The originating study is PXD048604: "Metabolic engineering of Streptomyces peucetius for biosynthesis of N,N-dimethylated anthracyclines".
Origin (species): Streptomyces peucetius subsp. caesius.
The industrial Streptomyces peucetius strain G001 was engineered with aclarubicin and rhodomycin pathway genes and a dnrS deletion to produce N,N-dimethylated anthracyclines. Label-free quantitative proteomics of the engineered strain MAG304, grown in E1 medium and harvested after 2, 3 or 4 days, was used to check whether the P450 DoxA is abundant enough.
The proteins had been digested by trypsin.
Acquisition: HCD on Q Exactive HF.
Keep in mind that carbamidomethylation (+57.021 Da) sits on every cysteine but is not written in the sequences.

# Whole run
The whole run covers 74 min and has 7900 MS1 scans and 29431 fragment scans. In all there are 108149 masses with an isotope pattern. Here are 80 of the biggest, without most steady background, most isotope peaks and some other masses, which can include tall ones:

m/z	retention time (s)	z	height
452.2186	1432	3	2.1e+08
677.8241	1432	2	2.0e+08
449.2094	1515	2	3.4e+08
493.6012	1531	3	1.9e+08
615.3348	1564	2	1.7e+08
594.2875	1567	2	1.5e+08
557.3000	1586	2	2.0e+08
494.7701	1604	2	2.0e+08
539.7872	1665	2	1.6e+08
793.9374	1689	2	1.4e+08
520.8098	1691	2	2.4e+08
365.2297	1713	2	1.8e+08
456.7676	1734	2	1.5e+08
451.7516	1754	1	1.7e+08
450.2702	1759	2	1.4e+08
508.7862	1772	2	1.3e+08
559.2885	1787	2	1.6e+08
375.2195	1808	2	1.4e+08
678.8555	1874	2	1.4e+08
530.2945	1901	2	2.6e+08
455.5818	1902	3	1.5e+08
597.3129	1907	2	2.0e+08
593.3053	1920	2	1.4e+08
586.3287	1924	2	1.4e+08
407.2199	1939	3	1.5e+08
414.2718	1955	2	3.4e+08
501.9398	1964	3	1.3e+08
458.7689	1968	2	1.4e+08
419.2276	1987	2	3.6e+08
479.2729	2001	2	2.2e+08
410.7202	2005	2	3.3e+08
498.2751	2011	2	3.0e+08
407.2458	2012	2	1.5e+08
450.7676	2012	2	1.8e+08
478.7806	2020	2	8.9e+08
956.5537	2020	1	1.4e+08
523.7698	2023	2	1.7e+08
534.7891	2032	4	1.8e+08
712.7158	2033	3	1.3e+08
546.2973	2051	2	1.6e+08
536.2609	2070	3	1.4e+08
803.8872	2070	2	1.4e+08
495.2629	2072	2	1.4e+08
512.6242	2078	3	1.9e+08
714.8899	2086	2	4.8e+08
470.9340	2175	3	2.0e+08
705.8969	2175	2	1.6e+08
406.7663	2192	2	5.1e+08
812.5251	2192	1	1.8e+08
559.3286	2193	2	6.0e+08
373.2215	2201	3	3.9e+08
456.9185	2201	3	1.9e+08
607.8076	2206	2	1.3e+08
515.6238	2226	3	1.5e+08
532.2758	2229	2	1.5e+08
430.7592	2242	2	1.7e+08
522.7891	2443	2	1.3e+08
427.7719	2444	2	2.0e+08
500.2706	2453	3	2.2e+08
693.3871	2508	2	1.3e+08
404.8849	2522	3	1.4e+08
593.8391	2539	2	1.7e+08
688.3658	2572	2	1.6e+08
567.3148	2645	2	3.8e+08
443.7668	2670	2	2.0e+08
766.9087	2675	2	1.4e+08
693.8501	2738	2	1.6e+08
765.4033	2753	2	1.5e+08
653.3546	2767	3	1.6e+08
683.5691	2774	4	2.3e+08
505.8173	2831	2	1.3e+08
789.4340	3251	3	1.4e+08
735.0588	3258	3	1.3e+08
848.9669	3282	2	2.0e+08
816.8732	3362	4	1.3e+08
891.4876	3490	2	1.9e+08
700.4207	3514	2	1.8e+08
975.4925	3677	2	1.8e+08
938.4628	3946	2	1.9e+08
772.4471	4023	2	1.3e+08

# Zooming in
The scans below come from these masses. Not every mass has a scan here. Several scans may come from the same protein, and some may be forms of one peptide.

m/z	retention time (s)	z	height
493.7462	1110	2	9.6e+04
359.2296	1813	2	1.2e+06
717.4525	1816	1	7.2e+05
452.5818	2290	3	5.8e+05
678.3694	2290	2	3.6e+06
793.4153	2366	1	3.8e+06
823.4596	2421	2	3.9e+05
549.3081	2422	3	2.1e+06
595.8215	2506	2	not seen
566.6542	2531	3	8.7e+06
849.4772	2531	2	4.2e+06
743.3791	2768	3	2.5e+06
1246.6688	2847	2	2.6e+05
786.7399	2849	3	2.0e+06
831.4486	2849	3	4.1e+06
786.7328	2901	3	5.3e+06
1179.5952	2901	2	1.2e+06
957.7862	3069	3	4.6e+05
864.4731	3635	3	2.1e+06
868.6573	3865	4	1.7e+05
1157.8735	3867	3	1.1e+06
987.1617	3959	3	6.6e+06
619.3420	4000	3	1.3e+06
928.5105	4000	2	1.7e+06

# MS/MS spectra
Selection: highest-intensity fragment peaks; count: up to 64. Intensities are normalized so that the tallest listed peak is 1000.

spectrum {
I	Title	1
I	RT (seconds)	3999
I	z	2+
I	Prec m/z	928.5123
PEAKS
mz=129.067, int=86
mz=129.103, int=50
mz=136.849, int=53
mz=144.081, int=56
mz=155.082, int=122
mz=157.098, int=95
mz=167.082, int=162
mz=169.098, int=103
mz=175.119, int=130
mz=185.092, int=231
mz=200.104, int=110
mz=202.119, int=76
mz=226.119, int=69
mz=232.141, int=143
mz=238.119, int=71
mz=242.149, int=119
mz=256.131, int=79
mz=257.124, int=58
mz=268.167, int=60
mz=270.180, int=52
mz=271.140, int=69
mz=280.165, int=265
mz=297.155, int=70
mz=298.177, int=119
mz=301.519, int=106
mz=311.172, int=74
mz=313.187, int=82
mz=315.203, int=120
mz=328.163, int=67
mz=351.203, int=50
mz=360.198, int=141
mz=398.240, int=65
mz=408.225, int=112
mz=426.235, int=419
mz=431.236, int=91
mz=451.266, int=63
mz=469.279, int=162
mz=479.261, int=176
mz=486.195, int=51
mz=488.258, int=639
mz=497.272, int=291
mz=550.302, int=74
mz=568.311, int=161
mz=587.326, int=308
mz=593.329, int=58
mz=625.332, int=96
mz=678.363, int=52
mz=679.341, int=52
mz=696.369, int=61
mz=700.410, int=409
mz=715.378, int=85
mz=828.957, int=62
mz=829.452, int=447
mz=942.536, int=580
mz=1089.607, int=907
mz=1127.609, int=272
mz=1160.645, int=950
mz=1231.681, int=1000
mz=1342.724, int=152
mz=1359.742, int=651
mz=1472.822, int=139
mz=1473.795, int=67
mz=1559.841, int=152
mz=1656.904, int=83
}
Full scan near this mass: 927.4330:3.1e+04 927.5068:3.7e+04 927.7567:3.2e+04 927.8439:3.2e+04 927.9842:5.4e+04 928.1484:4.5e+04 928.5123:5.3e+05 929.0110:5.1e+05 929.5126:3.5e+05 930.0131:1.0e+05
Proposed sequence: GAAPSLQAAFLELVGAQGR (prob. 0.90)
Identified fragments:
y1+ 175.119
y2+ 232.141
y3+ 360.198
y4+ 431.236
y5+ 488.258
y6+ 587.326
y7+ 700.410
y8+ 829.452
y9+ 942.536
y10+ 1089.607
y11+ 1160.645
y12+ 1231.681
y13+ 1359.742
y14+ 1472.822
y15+ 1559.841
y16+ 1656.904
y16++ 828.957
b2+ 129.067
b3+ 200.104
b4+ 297.155
b6+ 497.272
b7+ 625.332
b8+ 696.369
y13-NH3+ 1342.724
b6-H2O+ 479.261
b8-H2O+ 678.363
b8-NH3+ 679.341
a6+ 469.279
internal VG-CO 129.103
internal VG 157.098
internal PS-H2O 167.082
internal AP 169.098
internal PS 185.092
internal APS-H2O 238.119
internal LQ 242.149
internal APS 256.131
internal GAQ 257.124
internal LVG 270.180
internal QAA 271.140
internal PSL-H2O 280.165
internal PSL 298.177
internal LQA 313.187
internal PSLQ 426.235
internal PSLQAA 568.311

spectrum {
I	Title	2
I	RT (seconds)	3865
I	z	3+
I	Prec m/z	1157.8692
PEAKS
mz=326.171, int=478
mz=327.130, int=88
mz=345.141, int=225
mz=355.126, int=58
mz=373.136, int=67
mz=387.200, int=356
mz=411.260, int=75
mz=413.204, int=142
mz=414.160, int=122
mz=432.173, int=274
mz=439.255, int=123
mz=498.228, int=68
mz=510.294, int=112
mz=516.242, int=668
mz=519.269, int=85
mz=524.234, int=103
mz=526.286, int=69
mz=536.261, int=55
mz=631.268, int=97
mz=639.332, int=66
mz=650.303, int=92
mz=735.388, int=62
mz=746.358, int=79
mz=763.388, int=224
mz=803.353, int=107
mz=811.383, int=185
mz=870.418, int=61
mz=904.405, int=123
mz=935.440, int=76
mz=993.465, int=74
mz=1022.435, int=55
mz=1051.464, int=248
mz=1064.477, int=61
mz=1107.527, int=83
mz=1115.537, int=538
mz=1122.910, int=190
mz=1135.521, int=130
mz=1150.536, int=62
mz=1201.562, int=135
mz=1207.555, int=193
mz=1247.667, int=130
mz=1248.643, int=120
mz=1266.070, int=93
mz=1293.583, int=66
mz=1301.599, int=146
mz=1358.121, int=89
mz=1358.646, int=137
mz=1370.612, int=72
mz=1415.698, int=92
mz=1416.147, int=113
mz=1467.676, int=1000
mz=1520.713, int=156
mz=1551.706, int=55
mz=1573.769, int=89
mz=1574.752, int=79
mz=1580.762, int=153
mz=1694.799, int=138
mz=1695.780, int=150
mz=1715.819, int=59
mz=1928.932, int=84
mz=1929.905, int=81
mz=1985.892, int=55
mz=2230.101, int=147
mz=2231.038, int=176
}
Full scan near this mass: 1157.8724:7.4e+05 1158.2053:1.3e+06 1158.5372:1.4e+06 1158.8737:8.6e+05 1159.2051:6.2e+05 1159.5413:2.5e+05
Proposed sequence: SEQSPLDLAEGDPFGPHNLPYGVFTTADEPDR (prob. 0.99)
Identified fragments:
y3+ 387.200
y4+ 516.242
y5+ 631.268
y7+ 803.353
y8+ 904.405
y9+ 1051.464
y10+ 1150.536
y11+ 1207.555
y12+ 1370.612
y13+ 1467.676
y14+ 1580.762
y15+ 1694.799
y17+ 1928.932
y18++ 993.465
y20++ 1115.537
y22++ 1201.562
y23++ 1266.070
y24++ 1301.599
y25++ 1358.121
y28++ 1520.713
b3+ 345.141
b4+ 432.173
b8+ 870.418
y4-H2O+ 498.228
b3-H2O+ 327.130
b4-H2O+ 414.160
internal PLD 326.171
internal AEGD 373.136
internal SPLD 413.204
internal PLDL 439.255
internal PLDLA 510.294
internal PFGPH 536.261
internal PLDLAE 639.332
internal PFGPHN 650.303

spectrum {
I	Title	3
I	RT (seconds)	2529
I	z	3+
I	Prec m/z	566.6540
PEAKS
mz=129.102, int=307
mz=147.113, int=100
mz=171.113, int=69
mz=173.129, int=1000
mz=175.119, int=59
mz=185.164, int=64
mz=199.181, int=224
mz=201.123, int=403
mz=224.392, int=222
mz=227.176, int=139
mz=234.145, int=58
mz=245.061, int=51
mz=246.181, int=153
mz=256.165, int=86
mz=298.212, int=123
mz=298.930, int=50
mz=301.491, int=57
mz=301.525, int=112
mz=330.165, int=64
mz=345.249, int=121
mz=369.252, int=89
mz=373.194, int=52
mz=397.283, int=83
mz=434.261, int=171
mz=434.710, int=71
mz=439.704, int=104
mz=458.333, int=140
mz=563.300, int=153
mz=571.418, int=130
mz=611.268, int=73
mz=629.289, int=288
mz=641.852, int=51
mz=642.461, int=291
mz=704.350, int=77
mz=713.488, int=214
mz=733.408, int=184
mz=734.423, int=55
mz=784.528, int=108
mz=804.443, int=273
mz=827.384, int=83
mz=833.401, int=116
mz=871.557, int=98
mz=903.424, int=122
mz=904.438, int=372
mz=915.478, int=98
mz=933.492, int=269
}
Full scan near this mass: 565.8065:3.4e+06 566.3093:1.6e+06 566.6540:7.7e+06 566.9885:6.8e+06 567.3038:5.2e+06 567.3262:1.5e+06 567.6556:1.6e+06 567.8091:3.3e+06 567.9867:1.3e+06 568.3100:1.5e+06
Proposed sequence: KAGGEEGPTSAAAILVVK (prob. 0.99)
Identified fragments:
y1+ 147.113
y2+ 246.181
y3+ 345.249
y3++ 173.129
y4+ 458.333
y5+ 571.418
y6+ 642.461
y7+ 713.488
y8+ 784.528
y9+ 871.557
b7+ 629.289
b9+ 827.384
y1-H2O+ 129.102
internal AAI 256.165
internal AIL 298.212
internal AAIL 369.252
internal AILV 397.283

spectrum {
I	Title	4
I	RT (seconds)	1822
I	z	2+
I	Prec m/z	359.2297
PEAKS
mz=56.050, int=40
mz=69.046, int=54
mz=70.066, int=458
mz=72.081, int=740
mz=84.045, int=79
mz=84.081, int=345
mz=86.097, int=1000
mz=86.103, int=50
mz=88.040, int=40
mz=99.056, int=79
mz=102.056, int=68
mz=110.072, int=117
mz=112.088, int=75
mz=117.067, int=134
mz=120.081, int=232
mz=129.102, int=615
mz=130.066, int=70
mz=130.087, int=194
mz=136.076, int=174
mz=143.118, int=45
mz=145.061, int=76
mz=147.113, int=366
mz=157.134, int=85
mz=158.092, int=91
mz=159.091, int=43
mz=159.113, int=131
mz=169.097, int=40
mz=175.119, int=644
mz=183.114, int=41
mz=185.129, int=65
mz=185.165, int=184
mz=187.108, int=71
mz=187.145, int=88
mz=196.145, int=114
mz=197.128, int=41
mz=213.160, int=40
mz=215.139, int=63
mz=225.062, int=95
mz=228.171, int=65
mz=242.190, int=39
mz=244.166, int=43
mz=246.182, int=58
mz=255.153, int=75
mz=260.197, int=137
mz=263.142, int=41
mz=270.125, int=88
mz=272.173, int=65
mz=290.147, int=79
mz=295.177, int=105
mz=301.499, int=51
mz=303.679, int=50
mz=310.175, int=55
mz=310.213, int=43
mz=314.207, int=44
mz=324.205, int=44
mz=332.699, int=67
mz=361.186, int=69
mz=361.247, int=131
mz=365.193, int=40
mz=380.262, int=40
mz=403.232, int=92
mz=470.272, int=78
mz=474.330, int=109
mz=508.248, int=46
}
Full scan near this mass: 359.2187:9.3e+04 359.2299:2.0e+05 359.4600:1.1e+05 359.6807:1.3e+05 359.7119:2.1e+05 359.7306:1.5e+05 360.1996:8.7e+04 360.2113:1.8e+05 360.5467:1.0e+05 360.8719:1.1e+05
Proposed sequence: GSVITIK (prob. 0.95)
Identified fragments:
y1+ 147.113
y2+ 260.197
y3+ 361.247
y4+ 474.330
b2+ 145.061
y1-H2O+ 129.102
y1-NH3+ 130.087
a2+ 117.067
internal VIT 314.207
imm(V) 72.081
imm(K-NH3) 84.081
imm(L/I) 86.097

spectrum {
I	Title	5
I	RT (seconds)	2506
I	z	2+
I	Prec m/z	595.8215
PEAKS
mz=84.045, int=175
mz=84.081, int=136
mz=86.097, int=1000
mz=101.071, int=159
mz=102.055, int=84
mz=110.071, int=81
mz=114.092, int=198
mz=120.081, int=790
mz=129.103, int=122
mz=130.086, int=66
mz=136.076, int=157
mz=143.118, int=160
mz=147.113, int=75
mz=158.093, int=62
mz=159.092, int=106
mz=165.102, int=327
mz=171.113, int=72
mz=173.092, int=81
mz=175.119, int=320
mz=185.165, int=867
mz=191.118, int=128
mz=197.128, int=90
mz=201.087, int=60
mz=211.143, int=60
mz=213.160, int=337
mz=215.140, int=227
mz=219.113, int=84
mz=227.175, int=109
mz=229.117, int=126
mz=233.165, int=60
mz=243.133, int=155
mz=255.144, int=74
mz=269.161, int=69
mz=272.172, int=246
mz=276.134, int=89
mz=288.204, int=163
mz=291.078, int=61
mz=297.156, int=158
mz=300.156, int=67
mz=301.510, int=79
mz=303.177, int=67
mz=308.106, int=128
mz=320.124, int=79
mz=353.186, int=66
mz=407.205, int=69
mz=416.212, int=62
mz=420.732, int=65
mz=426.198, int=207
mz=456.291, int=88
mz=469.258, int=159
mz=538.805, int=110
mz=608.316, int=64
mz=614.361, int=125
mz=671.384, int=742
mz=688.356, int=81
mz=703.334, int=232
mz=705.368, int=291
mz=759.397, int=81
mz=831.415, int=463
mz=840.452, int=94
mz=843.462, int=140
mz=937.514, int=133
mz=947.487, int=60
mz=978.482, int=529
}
Proposed sequence: VIFCGGTALPR (prob. 0.99)
From: Serine hydroxymethyltransferase (glyA, A0ABY6ICM9)
Identified fragments:
y1+ 175.119
y2+ 272.172
y4+ 456.291
y6+ 614.361
y7+ 671.384
y8+ 831.415
y8++ 416.212
y9+ 978.482
b2+ 213.160
y1-NH3+ 158.093
y2-NH3+ 255.144
y8-H2O++ 407.205
a2+ 185.165
internal TA 173.092
internal LP 211.143
internal FC 308.106
imm(L/I) 86.097
imm(F) 120.081

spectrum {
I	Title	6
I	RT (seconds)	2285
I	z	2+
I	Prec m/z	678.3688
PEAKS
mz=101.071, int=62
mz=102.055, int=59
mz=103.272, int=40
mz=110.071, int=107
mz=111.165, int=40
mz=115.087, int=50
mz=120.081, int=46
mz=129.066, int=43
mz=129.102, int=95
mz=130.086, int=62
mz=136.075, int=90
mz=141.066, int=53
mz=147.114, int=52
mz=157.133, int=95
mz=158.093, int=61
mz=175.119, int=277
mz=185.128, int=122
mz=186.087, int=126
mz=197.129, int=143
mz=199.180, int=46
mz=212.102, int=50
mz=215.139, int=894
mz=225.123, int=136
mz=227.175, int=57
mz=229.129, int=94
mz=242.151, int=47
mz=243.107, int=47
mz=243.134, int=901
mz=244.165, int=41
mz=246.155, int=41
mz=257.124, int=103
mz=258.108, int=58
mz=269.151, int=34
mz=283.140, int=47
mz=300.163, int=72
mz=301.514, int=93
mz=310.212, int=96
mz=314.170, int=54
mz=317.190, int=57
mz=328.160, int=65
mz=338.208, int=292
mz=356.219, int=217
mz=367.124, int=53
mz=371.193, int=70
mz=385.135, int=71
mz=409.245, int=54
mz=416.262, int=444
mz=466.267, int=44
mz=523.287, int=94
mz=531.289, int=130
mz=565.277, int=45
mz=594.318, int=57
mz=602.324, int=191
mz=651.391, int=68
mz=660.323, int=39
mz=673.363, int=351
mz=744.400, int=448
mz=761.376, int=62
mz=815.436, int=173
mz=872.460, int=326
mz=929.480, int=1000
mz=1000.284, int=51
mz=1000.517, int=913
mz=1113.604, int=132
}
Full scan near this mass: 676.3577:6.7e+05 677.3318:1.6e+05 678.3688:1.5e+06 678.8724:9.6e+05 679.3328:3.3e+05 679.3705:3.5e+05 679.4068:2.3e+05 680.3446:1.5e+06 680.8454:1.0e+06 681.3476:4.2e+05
Proposed sequence: ELLAGGAAAADVAAR (prob. 0.99)
Identified fragments:
y1+ 175.119
y2+ 246.155
y3+ 317.190
y4+ 416.262
y5+ 531.289
y6+ 602.324
y7+ 673.363
y8+ 744.400
y9+ 815.436
y10+ 872.460
y11+ 929.480
y12+ 1000.517
y13+ 1113.604
b2+ 243.134
b3+ 356.219
y1-NH3+ 158.093
y2-NH3+ 229.129
y3-NH3+ 300.163
b2-H2O+ 225.123
b3-H2O+ 338.208
b4-H2O+ 409.245
b5-H2O+ 466.267
b6-H2O+ 523.287
a1+ 102.055
a2+ 215.139
internal AG-CO 101.071
internal AG 129.066
internal LA-CO 157.133
internal LA 185.128
internal AGG 186.087
internal LL-CO 199.180
internal LL 227.175
internal LAG 242.151
internal AGGA 257.124
internal AAD 258.108

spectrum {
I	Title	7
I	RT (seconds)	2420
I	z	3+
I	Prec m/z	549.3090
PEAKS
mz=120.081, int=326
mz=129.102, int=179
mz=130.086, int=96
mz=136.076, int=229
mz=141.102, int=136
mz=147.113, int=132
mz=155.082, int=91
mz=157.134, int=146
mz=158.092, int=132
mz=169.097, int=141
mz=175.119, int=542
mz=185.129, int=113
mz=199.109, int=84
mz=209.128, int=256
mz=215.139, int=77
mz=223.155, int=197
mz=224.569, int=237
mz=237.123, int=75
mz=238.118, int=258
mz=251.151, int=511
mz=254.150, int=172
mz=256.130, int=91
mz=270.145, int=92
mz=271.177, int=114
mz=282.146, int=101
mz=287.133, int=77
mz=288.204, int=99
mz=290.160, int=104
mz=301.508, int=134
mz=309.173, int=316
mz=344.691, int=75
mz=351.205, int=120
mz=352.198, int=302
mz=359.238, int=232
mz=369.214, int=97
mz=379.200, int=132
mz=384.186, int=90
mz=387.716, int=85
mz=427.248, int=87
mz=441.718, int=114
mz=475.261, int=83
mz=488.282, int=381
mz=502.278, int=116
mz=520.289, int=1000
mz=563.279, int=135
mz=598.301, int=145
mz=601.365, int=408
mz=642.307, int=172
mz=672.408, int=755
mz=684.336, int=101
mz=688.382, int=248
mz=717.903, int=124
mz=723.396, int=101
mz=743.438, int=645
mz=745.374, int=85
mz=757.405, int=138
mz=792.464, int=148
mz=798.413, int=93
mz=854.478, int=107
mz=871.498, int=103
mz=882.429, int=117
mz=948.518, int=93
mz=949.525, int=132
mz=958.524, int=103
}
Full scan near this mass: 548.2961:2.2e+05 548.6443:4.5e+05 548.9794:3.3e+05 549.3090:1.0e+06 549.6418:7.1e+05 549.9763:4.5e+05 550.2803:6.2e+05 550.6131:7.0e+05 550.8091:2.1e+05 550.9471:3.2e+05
Proposed sequence: HLTPAPASQAAIEALR (prob. 0.99)
From: Histidine ammonia-lyase (hutH, A0ABY6IHZ8)
Identified fragments:
y1+ 175.119
y2+ 288.204
y3+ 359.238
y4+ 488.282
y5+ 601.365
y6+ 672.408
y7+ 743.438
y8+ 871.498
y9+ 958.524
b2+ 251.151
b3+ 352.198
b5+ 520.289
b6++ 309.173
b7+ 688.382
b7++ 344.691
y1-NH3+ 158.092
y2-NH3+ 271.177
y8-NH3+ 854.478
y8-H2O++ 427.248
b5-H2O+ 502.278
b8-H2O+ 757.405
b8-H2O++ 379.200
a2+ 223.155
internal PA-CO 141.102
internal AI-CO 157.134
internal PA 169.097
internal AI 185.129
internal TP 199.109
internal LT 215.139
internal PAS-H2O 238.118
internal PAS 256.130
internal TPA 270.145
internal ASQ 287.133
internal PASQ 384.186

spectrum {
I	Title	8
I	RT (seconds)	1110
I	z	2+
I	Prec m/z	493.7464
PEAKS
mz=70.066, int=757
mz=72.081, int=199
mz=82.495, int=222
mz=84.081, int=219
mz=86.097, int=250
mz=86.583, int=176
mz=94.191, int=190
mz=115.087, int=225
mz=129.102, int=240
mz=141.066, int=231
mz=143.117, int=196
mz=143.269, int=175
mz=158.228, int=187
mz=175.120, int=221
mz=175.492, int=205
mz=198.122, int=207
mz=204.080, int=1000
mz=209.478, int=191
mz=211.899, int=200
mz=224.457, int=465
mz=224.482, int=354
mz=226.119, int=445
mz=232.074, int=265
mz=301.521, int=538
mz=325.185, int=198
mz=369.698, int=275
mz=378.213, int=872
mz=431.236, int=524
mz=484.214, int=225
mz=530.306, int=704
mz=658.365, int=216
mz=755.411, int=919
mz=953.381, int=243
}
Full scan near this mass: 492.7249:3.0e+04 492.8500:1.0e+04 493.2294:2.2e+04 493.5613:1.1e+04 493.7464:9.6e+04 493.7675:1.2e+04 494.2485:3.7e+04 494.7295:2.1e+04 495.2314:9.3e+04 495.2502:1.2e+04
Proposed sequence: CAPQVAGAGR (prob. 0.99)
From: Histidine ammonia-lyase (hutH, A0ABY6IHZ8)
Identified fragments:
y1+ 175.120
y5+ 431.236
y6+ 530.306
y7+ 658.365
y8+ 755.411
y8++ 378.213
b2+ 232.074
y8-NH3++ 369.698
a2+ 204.080
internal PQ-CO 198.122
internal PQ 226.119
internal PQV 325.185
imm(P) 70.066
imm(V) 72.081

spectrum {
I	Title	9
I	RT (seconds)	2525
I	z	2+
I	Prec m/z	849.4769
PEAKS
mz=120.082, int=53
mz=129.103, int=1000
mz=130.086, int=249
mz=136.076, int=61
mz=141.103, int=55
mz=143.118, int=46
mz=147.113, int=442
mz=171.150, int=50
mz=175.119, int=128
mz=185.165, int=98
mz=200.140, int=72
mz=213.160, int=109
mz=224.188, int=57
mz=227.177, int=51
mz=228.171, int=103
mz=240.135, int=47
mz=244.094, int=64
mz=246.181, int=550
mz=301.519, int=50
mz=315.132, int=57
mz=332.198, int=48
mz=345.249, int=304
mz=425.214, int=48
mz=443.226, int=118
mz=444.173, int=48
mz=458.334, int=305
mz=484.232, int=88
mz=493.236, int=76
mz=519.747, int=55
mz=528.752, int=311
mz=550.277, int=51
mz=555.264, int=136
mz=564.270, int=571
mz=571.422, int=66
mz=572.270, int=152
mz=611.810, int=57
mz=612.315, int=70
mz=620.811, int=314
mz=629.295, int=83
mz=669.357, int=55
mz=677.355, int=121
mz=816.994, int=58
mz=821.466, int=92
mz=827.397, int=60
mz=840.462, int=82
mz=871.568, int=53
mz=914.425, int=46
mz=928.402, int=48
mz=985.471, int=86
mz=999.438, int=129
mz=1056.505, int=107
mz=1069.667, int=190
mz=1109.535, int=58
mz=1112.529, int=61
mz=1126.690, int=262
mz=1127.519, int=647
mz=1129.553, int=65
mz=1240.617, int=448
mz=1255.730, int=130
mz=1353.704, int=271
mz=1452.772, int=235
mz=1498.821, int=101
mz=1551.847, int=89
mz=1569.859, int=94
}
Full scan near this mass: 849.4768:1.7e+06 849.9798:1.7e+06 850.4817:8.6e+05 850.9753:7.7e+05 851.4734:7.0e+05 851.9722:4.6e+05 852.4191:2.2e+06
Same neutral mass as scan 3, at another charge and at about the same time. Recurring here: that scan's b7+, b9+, y1+, y2+, y3+, y4+, y5+ and y9+.
Proposed sequence: KAGGEEGPTSAAAILVVK (prob. 0.99)
Identified fragments:
y1+ 147.113
y2+ 246.181
y3+ 345.249
y4+ 458.334
y5+ 571.422
y9+ 871.568
y11+ 1069.667
y12+ 1126.690
y13+ 1255.730
y16+ 1498.821
y17+ 1569.859
b2+ 200.140
b5+ 443.226
b6+ 572.270
b7+ 629.295
b9+ 827.397
b10+ 914.425
b11+ 985.471
b11++ 493.236
b12+ 1056.505
b12++ 528.752
b13+ 1127.519
b13++ 564.270
b14+ 1240.617
b14++ 620.811
b15+ 1353.704
b15++ 677.355
b16+ 1452.772
b17+ 1551.847
y1-H2O+ 129.103
y1-NH3+ 130.086
y2-H2O+ 228.171
b3-NH3+ 240.135
b5-H2O+ 425.214
b11-H2O++ 484.232
b12-H2O++ 519.747
b13-H2O+ 1109.535
b13-H2O++ 555.264
b14-H2O++ 611.810
prec-H2O++ 840.462
internal LV-CO 185.165
internal LV 213.160
internal IL 227.177
internal GGE 244.094
internal AGGE 315.132
b14-H2O++ M+1 612.315

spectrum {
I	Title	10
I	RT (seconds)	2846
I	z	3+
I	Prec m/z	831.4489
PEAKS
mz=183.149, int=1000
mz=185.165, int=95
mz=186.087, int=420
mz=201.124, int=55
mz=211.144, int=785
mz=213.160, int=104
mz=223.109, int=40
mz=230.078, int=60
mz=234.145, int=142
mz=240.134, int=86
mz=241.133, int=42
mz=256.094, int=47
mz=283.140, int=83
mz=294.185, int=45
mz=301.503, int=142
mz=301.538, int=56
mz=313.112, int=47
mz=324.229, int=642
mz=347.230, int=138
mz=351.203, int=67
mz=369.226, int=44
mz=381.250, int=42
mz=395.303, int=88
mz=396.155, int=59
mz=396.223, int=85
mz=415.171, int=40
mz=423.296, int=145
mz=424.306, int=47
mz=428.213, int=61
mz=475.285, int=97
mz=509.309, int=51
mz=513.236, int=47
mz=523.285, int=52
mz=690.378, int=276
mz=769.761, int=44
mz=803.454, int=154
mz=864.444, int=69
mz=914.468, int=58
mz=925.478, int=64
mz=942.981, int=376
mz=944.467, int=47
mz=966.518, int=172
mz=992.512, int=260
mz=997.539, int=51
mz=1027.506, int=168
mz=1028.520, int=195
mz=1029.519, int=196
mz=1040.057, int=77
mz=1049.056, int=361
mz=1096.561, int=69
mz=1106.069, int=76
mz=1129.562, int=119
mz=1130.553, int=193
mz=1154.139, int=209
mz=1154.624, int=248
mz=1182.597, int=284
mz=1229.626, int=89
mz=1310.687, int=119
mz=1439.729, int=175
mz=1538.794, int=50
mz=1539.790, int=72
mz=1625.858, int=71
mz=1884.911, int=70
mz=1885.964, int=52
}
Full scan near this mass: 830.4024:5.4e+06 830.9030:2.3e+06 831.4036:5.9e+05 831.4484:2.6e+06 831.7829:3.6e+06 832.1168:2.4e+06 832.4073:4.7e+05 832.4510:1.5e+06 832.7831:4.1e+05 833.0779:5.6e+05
Proposed sequence: GQPILVGTTSVEKSEYLSQQLSK (prob. 0.99)
Identified fragments:
y2+ 234.145
y3+ 347.230
y4+ 475.285
y6+ 690.378
y7+ 803.454
y8+ 966.518
y10+ 1182.597
y11+ 1310.687
y12+ 1439.729
y13+ 1538.794
y14+ 1625.858
y16++ 914.468
y17++ 942.981
y18++ 992.512
y19++ 1049.056
y21++ 1154.139
b2+ 186.087
b3+ 283.140
b4+ 396.223
b5+ 509.309
y19-H2O++ 1040.057
internal PIL 324.229
internal PILV 423.296
y13+ M+1 1539.790

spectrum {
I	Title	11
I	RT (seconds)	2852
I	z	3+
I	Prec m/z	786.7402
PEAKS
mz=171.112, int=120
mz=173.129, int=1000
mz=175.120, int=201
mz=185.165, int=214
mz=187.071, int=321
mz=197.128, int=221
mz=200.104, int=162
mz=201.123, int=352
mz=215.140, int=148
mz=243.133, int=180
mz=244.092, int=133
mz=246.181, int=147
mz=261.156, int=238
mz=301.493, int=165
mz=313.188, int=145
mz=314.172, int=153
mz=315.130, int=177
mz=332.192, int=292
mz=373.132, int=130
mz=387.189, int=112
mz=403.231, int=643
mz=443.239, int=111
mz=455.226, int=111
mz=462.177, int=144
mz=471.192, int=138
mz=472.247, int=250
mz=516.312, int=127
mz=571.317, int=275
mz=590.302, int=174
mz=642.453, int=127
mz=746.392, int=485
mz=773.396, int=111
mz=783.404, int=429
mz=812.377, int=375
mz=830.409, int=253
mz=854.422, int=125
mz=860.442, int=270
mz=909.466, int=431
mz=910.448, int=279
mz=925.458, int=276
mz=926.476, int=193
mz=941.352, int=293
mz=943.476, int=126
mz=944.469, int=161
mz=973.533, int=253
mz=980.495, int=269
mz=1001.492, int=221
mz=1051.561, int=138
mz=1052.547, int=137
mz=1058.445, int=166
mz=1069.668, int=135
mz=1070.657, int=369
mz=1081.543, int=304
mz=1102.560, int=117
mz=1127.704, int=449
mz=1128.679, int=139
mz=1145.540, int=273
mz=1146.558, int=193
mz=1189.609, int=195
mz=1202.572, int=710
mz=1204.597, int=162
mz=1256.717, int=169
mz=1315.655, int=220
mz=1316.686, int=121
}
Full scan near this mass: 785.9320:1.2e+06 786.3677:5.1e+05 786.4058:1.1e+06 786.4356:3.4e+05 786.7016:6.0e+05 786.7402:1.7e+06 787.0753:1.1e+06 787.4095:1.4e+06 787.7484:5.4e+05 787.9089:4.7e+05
Proposed sequence: TVADEGSLGIVIGGSGNGEQIAANK picked at isotope +1 (prob. 0.99)
Identified fragments:
y2+ 261.156
y3+ 332.192
y4+ 403.231
y5+ 516.312
y9+ 944.469
y10+ 1001.492
y12+ 1145.540
y13+ 1202.572
y14+ 1315.655
b2+ 201.123
b4+ 387.189
b10+ 943.476
y6-NH3++ 314.172
y9-H2O+ 926.476
b9-H2O+ 812.377
b10-H2O+ 925.458
a2+ 173.129
internal QIA 313.188
internal GEQ 315.130
internal ADEG 373.132

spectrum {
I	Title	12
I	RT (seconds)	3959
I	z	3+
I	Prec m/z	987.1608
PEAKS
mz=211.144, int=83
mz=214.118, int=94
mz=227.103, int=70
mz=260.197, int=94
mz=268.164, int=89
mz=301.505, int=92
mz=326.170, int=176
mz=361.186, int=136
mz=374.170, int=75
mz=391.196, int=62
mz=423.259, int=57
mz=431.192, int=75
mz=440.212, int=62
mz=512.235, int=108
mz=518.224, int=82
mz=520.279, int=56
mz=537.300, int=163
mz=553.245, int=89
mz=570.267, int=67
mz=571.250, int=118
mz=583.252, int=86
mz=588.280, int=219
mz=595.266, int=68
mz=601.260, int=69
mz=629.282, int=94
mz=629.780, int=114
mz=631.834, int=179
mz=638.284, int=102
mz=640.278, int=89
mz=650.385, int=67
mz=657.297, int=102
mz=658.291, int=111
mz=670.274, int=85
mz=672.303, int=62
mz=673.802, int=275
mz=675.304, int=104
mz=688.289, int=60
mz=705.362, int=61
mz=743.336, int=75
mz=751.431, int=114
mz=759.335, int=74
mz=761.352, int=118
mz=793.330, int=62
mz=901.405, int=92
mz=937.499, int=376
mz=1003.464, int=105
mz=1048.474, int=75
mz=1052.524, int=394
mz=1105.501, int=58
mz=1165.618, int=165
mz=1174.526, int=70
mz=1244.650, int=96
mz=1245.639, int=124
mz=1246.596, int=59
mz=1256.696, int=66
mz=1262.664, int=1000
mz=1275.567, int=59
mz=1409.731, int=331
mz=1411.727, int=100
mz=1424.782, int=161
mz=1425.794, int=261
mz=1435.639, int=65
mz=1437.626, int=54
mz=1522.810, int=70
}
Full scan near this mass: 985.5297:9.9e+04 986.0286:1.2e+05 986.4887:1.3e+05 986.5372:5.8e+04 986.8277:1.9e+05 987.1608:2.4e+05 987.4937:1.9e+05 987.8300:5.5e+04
Proposed sequence: ATIGNMSPEFGSTAAIFPIDGETLNYLK picked at isotope +2 (prob. 0.99)
Identified fragments:
y2+ 260.197
y3+ 423.259
y4+ 537.300
y5+ 650.385
y6+ 751.431
y8+ 937.499
y9+ 1052.524
y10+ 1165.618
y11+ 1262.664
y11++ 631.834
y12+ 1409.731
y12++ 705.362
y13+ 1522.810
b6+ 588.280
b7+ 675.304
b9+ 901.405
b10+ 1048.474
b11+ 1105.501
b15+ 1435.639
y4-NH3+ 520.279
y11-H2O+ 1244.650
y11-NH3+ 1245.639
b3-H2O+ 268.164
b5-NH3+ 440.212
b6-H2O+ 570.267
b6-NH3+ 571.250
b7-H2O+ 657.297
b7-NH3+ 658.291
b12-H2O+ 1174.526
b13-H2O+ 1275.567
internal PI 211.144
internal PE 227.103
internal PID 326.170
internal PEF 374.170
internal LNY 391.196
internal PEFG 431.192
internal PIDGE 512.235
internal PEFGS 518.224

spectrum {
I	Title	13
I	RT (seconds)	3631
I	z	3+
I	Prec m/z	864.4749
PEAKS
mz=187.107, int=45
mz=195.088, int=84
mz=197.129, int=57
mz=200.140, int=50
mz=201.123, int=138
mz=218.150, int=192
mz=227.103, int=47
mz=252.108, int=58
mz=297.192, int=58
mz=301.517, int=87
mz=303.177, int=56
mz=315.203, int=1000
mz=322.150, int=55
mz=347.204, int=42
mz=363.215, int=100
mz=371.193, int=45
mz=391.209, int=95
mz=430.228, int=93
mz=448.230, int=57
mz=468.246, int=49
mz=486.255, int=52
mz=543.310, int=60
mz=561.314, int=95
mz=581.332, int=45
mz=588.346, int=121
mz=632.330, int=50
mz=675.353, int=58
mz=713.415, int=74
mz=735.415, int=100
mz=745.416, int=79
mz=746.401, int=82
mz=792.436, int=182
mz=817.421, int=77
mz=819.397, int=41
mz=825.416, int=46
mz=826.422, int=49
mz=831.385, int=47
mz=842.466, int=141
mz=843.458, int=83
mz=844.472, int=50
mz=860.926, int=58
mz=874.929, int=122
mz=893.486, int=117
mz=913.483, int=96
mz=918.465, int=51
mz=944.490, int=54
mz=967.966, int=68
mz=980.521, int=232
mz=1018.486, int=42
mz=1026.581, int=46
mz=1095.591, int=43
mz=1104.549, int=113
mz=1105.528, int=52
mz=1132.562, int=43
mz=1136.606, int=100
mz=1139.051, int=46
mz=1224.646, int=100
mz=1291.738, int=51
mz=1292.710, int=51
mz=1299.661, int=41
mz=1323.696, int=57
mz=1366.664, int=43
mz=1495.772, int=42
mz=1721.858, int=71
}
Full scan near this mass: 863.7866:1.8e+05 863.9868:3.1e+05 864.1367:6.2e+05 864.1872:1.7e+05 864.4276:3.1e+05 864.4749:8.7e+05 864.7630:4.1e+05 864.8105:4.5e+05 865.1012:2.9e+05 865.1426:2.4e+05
Proposed sequence: SIVDALAAKPEPVYGVSTGFGALATR picked at isotope +1 (prob. 0.90)
From: Histidine ammonia-lyase (hutH, A0ABY6IHZ8)
Identified fragments:
y3+ 347.204
y6+ 588.346
y7+ 735.415
y8+ 792.436
y9+ 893.486
y10+ 980.521
y12+ 1136.606
y13+ 1299.661
y15+ 1495.772
b2+ 201.123
b5+ 486.255
b11+ 1095.591
b13+ 1291.738
b5-H2O+ 468.246
b6-H2O+ 581.332
internal AKP 297.192
internal DALA 371.193

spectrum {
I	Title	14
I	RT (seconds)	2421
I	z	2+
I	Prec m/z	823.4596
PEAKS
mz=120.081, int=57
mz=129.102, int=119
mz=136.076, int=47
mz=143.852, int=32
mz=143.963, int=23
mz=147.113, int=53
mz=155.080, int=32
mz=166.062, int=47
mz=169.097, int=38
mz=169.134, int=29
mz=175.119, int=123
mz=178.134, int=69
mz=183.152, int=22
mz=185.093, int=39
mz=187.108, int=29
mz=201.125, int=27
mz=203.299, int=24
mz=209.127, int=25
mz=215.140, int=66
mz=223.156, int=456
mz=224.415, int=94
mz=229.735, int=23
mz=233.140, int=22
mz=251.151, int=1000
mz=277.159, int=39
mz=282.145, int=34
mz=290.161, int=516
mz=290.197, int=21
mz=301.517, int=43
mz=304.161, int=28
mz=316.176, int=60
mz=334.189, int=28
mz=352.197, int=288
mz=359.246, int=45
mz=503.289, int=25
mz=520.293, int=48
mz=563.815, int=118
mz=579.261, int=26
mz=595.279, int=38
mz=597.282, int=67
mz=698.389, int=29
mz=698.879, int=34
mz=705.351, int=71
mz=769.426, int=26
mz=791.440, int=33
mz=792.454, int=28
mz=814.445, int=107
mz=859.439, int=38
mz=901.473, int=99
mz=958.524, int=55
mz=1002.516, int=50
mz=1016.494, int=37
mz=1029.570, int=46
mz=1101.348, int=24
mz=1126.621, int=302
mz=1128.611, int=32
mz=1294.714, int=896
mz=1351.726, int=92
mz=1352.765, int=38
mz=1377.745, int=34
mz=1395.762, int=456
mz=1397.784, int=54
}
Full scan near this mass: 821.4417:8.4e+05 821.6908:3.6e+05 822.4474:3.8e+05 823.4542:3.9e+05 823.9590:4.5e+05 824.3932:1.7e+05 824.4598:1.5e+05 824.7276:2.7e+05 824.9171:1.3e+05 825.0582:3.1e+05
Same neutral mass as scan 7, at another charge and at about the same time. Recurring here: that scan's b2+, b3+, b5+, y1+ and y9+.
Proposed sequence: HLTPAPASQAAIEALR (prob. 0.90)
From: Histidine ammonia-lyase (hutH, A0ABY6IHZ8)
Identified fragments:
y1+ 175.119
y9+ 958.524
y10+ 1029.570
y11+ 1126.621
y11++ 563.815
y13+ 1294.714
y14+ 1395.762
y14++ 698.389
b2+ 251.151
b3+ 352.197
b5+ 520.293
y14-H2O+ 1377.745
b2-H2O+ 233.140
b3-H2O+ 334.189
a2+ 223.156
prec-H2O++ 814.445
internal PA 169.097
internal LT 215.140

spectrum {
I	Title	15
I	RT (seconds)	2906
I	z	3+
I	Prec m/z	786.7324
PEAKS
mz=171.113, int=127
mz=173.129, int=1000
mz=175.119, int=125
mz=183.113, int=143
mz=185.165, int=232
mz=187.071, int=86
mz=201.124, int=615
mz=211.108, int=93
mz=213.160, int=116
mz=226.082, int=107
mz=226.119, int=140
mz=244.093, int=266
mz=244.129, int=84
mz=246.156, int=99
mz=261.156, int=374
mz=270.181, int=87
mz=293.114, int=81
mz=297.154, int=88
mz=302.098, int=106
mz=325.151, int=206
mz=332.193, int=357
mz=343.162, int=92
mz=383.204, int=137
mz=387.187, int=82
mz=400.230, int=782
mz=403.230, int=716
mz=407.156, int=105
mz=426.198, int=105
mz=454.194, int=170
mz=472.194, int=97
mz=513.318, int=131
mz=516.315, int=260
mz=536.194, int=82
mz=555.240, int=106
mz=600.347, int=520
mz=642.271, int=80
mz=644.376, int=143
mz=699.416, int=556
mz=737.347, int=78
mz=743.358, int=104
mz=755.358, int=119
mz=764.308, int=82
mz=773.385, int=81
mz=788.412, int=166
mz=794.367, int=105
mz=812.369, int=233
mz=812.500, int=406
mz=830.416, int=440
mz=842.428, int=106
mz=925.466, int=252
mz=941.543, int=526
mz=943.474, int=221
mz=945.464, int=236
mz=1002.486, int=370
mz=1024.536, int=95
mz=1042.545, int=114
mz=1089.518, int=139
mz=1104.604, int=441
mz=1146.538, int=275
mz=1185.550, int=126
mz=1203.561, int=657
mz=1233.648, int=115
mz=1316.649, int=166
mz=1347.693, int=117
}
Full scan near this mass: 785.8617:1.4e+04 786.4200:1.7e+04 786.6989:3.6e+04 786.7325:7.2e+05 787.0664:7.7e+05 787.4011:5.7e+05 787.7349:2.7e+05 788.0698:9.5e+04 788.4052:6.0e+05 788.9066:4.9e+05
Proposed sequence: TVADEGSLGIVIGGSGN[Deamidated]GEQIAANK (prob. 0.95)
Identified fragments:
y2+ 261.156
y3+ 332.193
y4+ 403.230
y5+ 516.315
y6+ 644.376
y9+ 945.464
y10+ 1002.486
y11+ 1089.518
y12+ 1146.538
y13+ 1203.561
y14+ 1316.649
b2+ 201.124
b4+ 387.187
b10+ 943.474
b11+ 1042.545
y2-NH3+ 244.129
y13-H2O+ 1185.550
b2-H2O+ 183.113
b6-H2O+ 555.240
b7-H2O+ 642.271
b8-H2O+ 755.358
b10-H2O+ 925.466
b11-H2O+ 1024.536
a2+ 173.129
internal VA 171.113
internal IV-CO 185.165
internal AD 187.071
internal IV 213.160
internal GIV 270.181
internal DEG 302.098

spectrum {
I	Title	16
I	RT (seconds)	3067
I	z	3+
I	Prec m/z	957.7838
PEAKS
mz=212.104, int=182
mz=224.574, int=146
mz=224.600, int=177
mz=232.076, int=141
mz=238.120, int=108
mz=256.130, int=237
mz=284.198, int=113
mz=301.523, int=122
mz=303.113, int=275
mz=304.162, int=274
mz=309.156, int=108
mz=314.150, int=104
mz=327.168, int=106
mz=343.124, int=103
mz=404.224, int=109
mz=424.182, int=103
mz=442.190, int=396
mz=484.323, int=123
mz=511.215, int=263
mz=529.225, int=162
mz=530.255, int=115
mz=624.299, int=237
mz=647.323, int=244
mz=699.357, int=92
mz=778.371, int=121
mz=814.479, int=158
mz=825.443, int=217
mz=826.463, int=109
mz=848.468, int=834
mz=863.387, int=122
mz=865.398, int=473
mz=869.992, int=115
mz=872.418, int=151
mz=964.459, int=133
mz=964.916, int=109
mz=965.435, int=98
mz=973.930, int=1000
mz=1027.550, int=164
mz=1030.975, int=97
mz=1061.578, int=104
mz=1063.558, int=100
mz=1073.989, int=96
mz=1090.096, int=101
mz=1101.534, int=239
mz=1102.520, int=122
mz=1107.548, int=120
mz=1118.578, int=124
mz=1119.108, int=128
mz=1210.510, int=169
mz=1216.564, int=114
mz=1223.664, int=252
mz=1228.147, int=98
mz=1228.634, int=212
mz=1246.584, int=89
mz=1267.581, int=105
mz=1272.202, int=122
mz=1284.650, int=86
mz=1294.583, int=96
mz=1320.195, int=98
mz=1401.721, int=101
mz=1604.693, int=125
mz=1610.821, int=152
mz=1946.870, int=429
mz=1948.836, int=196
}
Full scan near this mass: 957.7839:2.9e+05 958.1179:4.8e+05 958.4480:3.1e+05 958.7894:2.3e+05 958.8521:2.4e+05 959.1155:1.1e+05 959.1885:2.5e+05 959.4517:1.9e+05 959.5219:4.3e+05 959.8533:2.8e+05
Proposed sequence: LAVPASADSIPSSAMQEDHVSMGWSAAR (prob. 0.90)
From: Histidine ammonia-lyase (hutH, A0ABY6IHZ8)
Identified fragments:
y4+ 404.224
y6+ 647.323
y7+ 778.371
y8+ 865.398
y9+ 964.459
y10+ 1101.534
y11+ 1216.564
y14+ 1604.693
y18+ 1946.870
y18++ 973.930
y20++ 1073.989
y23++ 1210.510
y25++ 1294.583
y25+++ 863.387
b3+ 284.198
y18-H2O++ 964.916
internal PAS-H2O 238.120
internal PAS 256.130
internal PASA 327.168
internal PASADS 529.225

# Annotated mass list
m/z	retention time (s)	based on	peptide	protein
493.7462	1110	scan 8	CAPQVAGAGR	hutH
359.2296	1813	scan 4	GSVITIK	-
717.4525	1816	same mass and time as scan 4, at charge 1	GSVITIK	-
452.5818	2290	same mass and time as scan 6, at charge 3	ELLAGGAAAADVAAR	-
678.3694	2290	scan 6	ELLAGGAAAADVAAR	-
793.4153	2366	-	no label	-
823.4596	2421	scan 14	HLTPAPASQAAIEALR	hutH
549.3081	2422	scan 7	HLTPAPASQAAIEALR	hutH
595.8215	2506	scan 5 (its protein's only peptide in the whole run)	VIFCGGTALPR	glyA (rests on one peptide)
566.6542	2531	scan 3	KAGGEEGPTSAAAILVVK	-
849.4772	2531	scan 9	KAGGEEGPTSAAAILVVK	-
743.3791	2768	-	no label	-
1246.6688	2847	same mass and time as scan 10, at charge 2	GQPILVGTTSVEKSEYLSQQLSK	-
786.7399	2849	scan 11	TVADEGSLGIVIGGSGNGEQIAANK picked at isotope +1	-
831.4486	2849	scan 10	GQPILVGTTSVEKSEYLSQQLSK	-
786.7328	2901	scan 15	TVADEGSLGIVIGGSGN[Deamidated]GEQIAANK	-
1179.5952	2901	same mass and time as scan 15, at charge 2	TVADEGSLGIVIGGSGN[Deamidated]GEQIAANK	-
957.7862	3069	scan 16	LAVPASADSIPSSAMQEDHVSMGWSAAR	hutH
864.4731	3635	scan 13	SIVDALAAKPEPVYGVSTGFGALATR picked at isotope +1	hutH
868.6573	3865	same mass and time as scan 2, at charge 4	SEQSPLDLAEGDPFGPHNLPYGVFTTADEPDR	-
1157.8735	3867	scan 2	SEQSPLDLAEGDPFGPHNLPYGVFTTADEPDR	-
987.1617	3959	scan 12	ATIGNMSPEFGSTAAIFPIDGETLNYLK picked at isotope +2	-
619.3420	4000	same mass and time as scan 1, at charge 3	GAAPSLQAAFLELVGAQGR	-
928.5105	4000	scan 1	GAAPSLQAAFLELVGAQGR	-

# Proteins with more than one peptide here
- Scans 7, 8, 13, 14 and 16: 4 peptides of Histidine ammonia-lyase (hutH, A0ABY6IHZ8). These scans cover residues 41-66, 287-296, 401-428 and 457-472 of its 513 residues.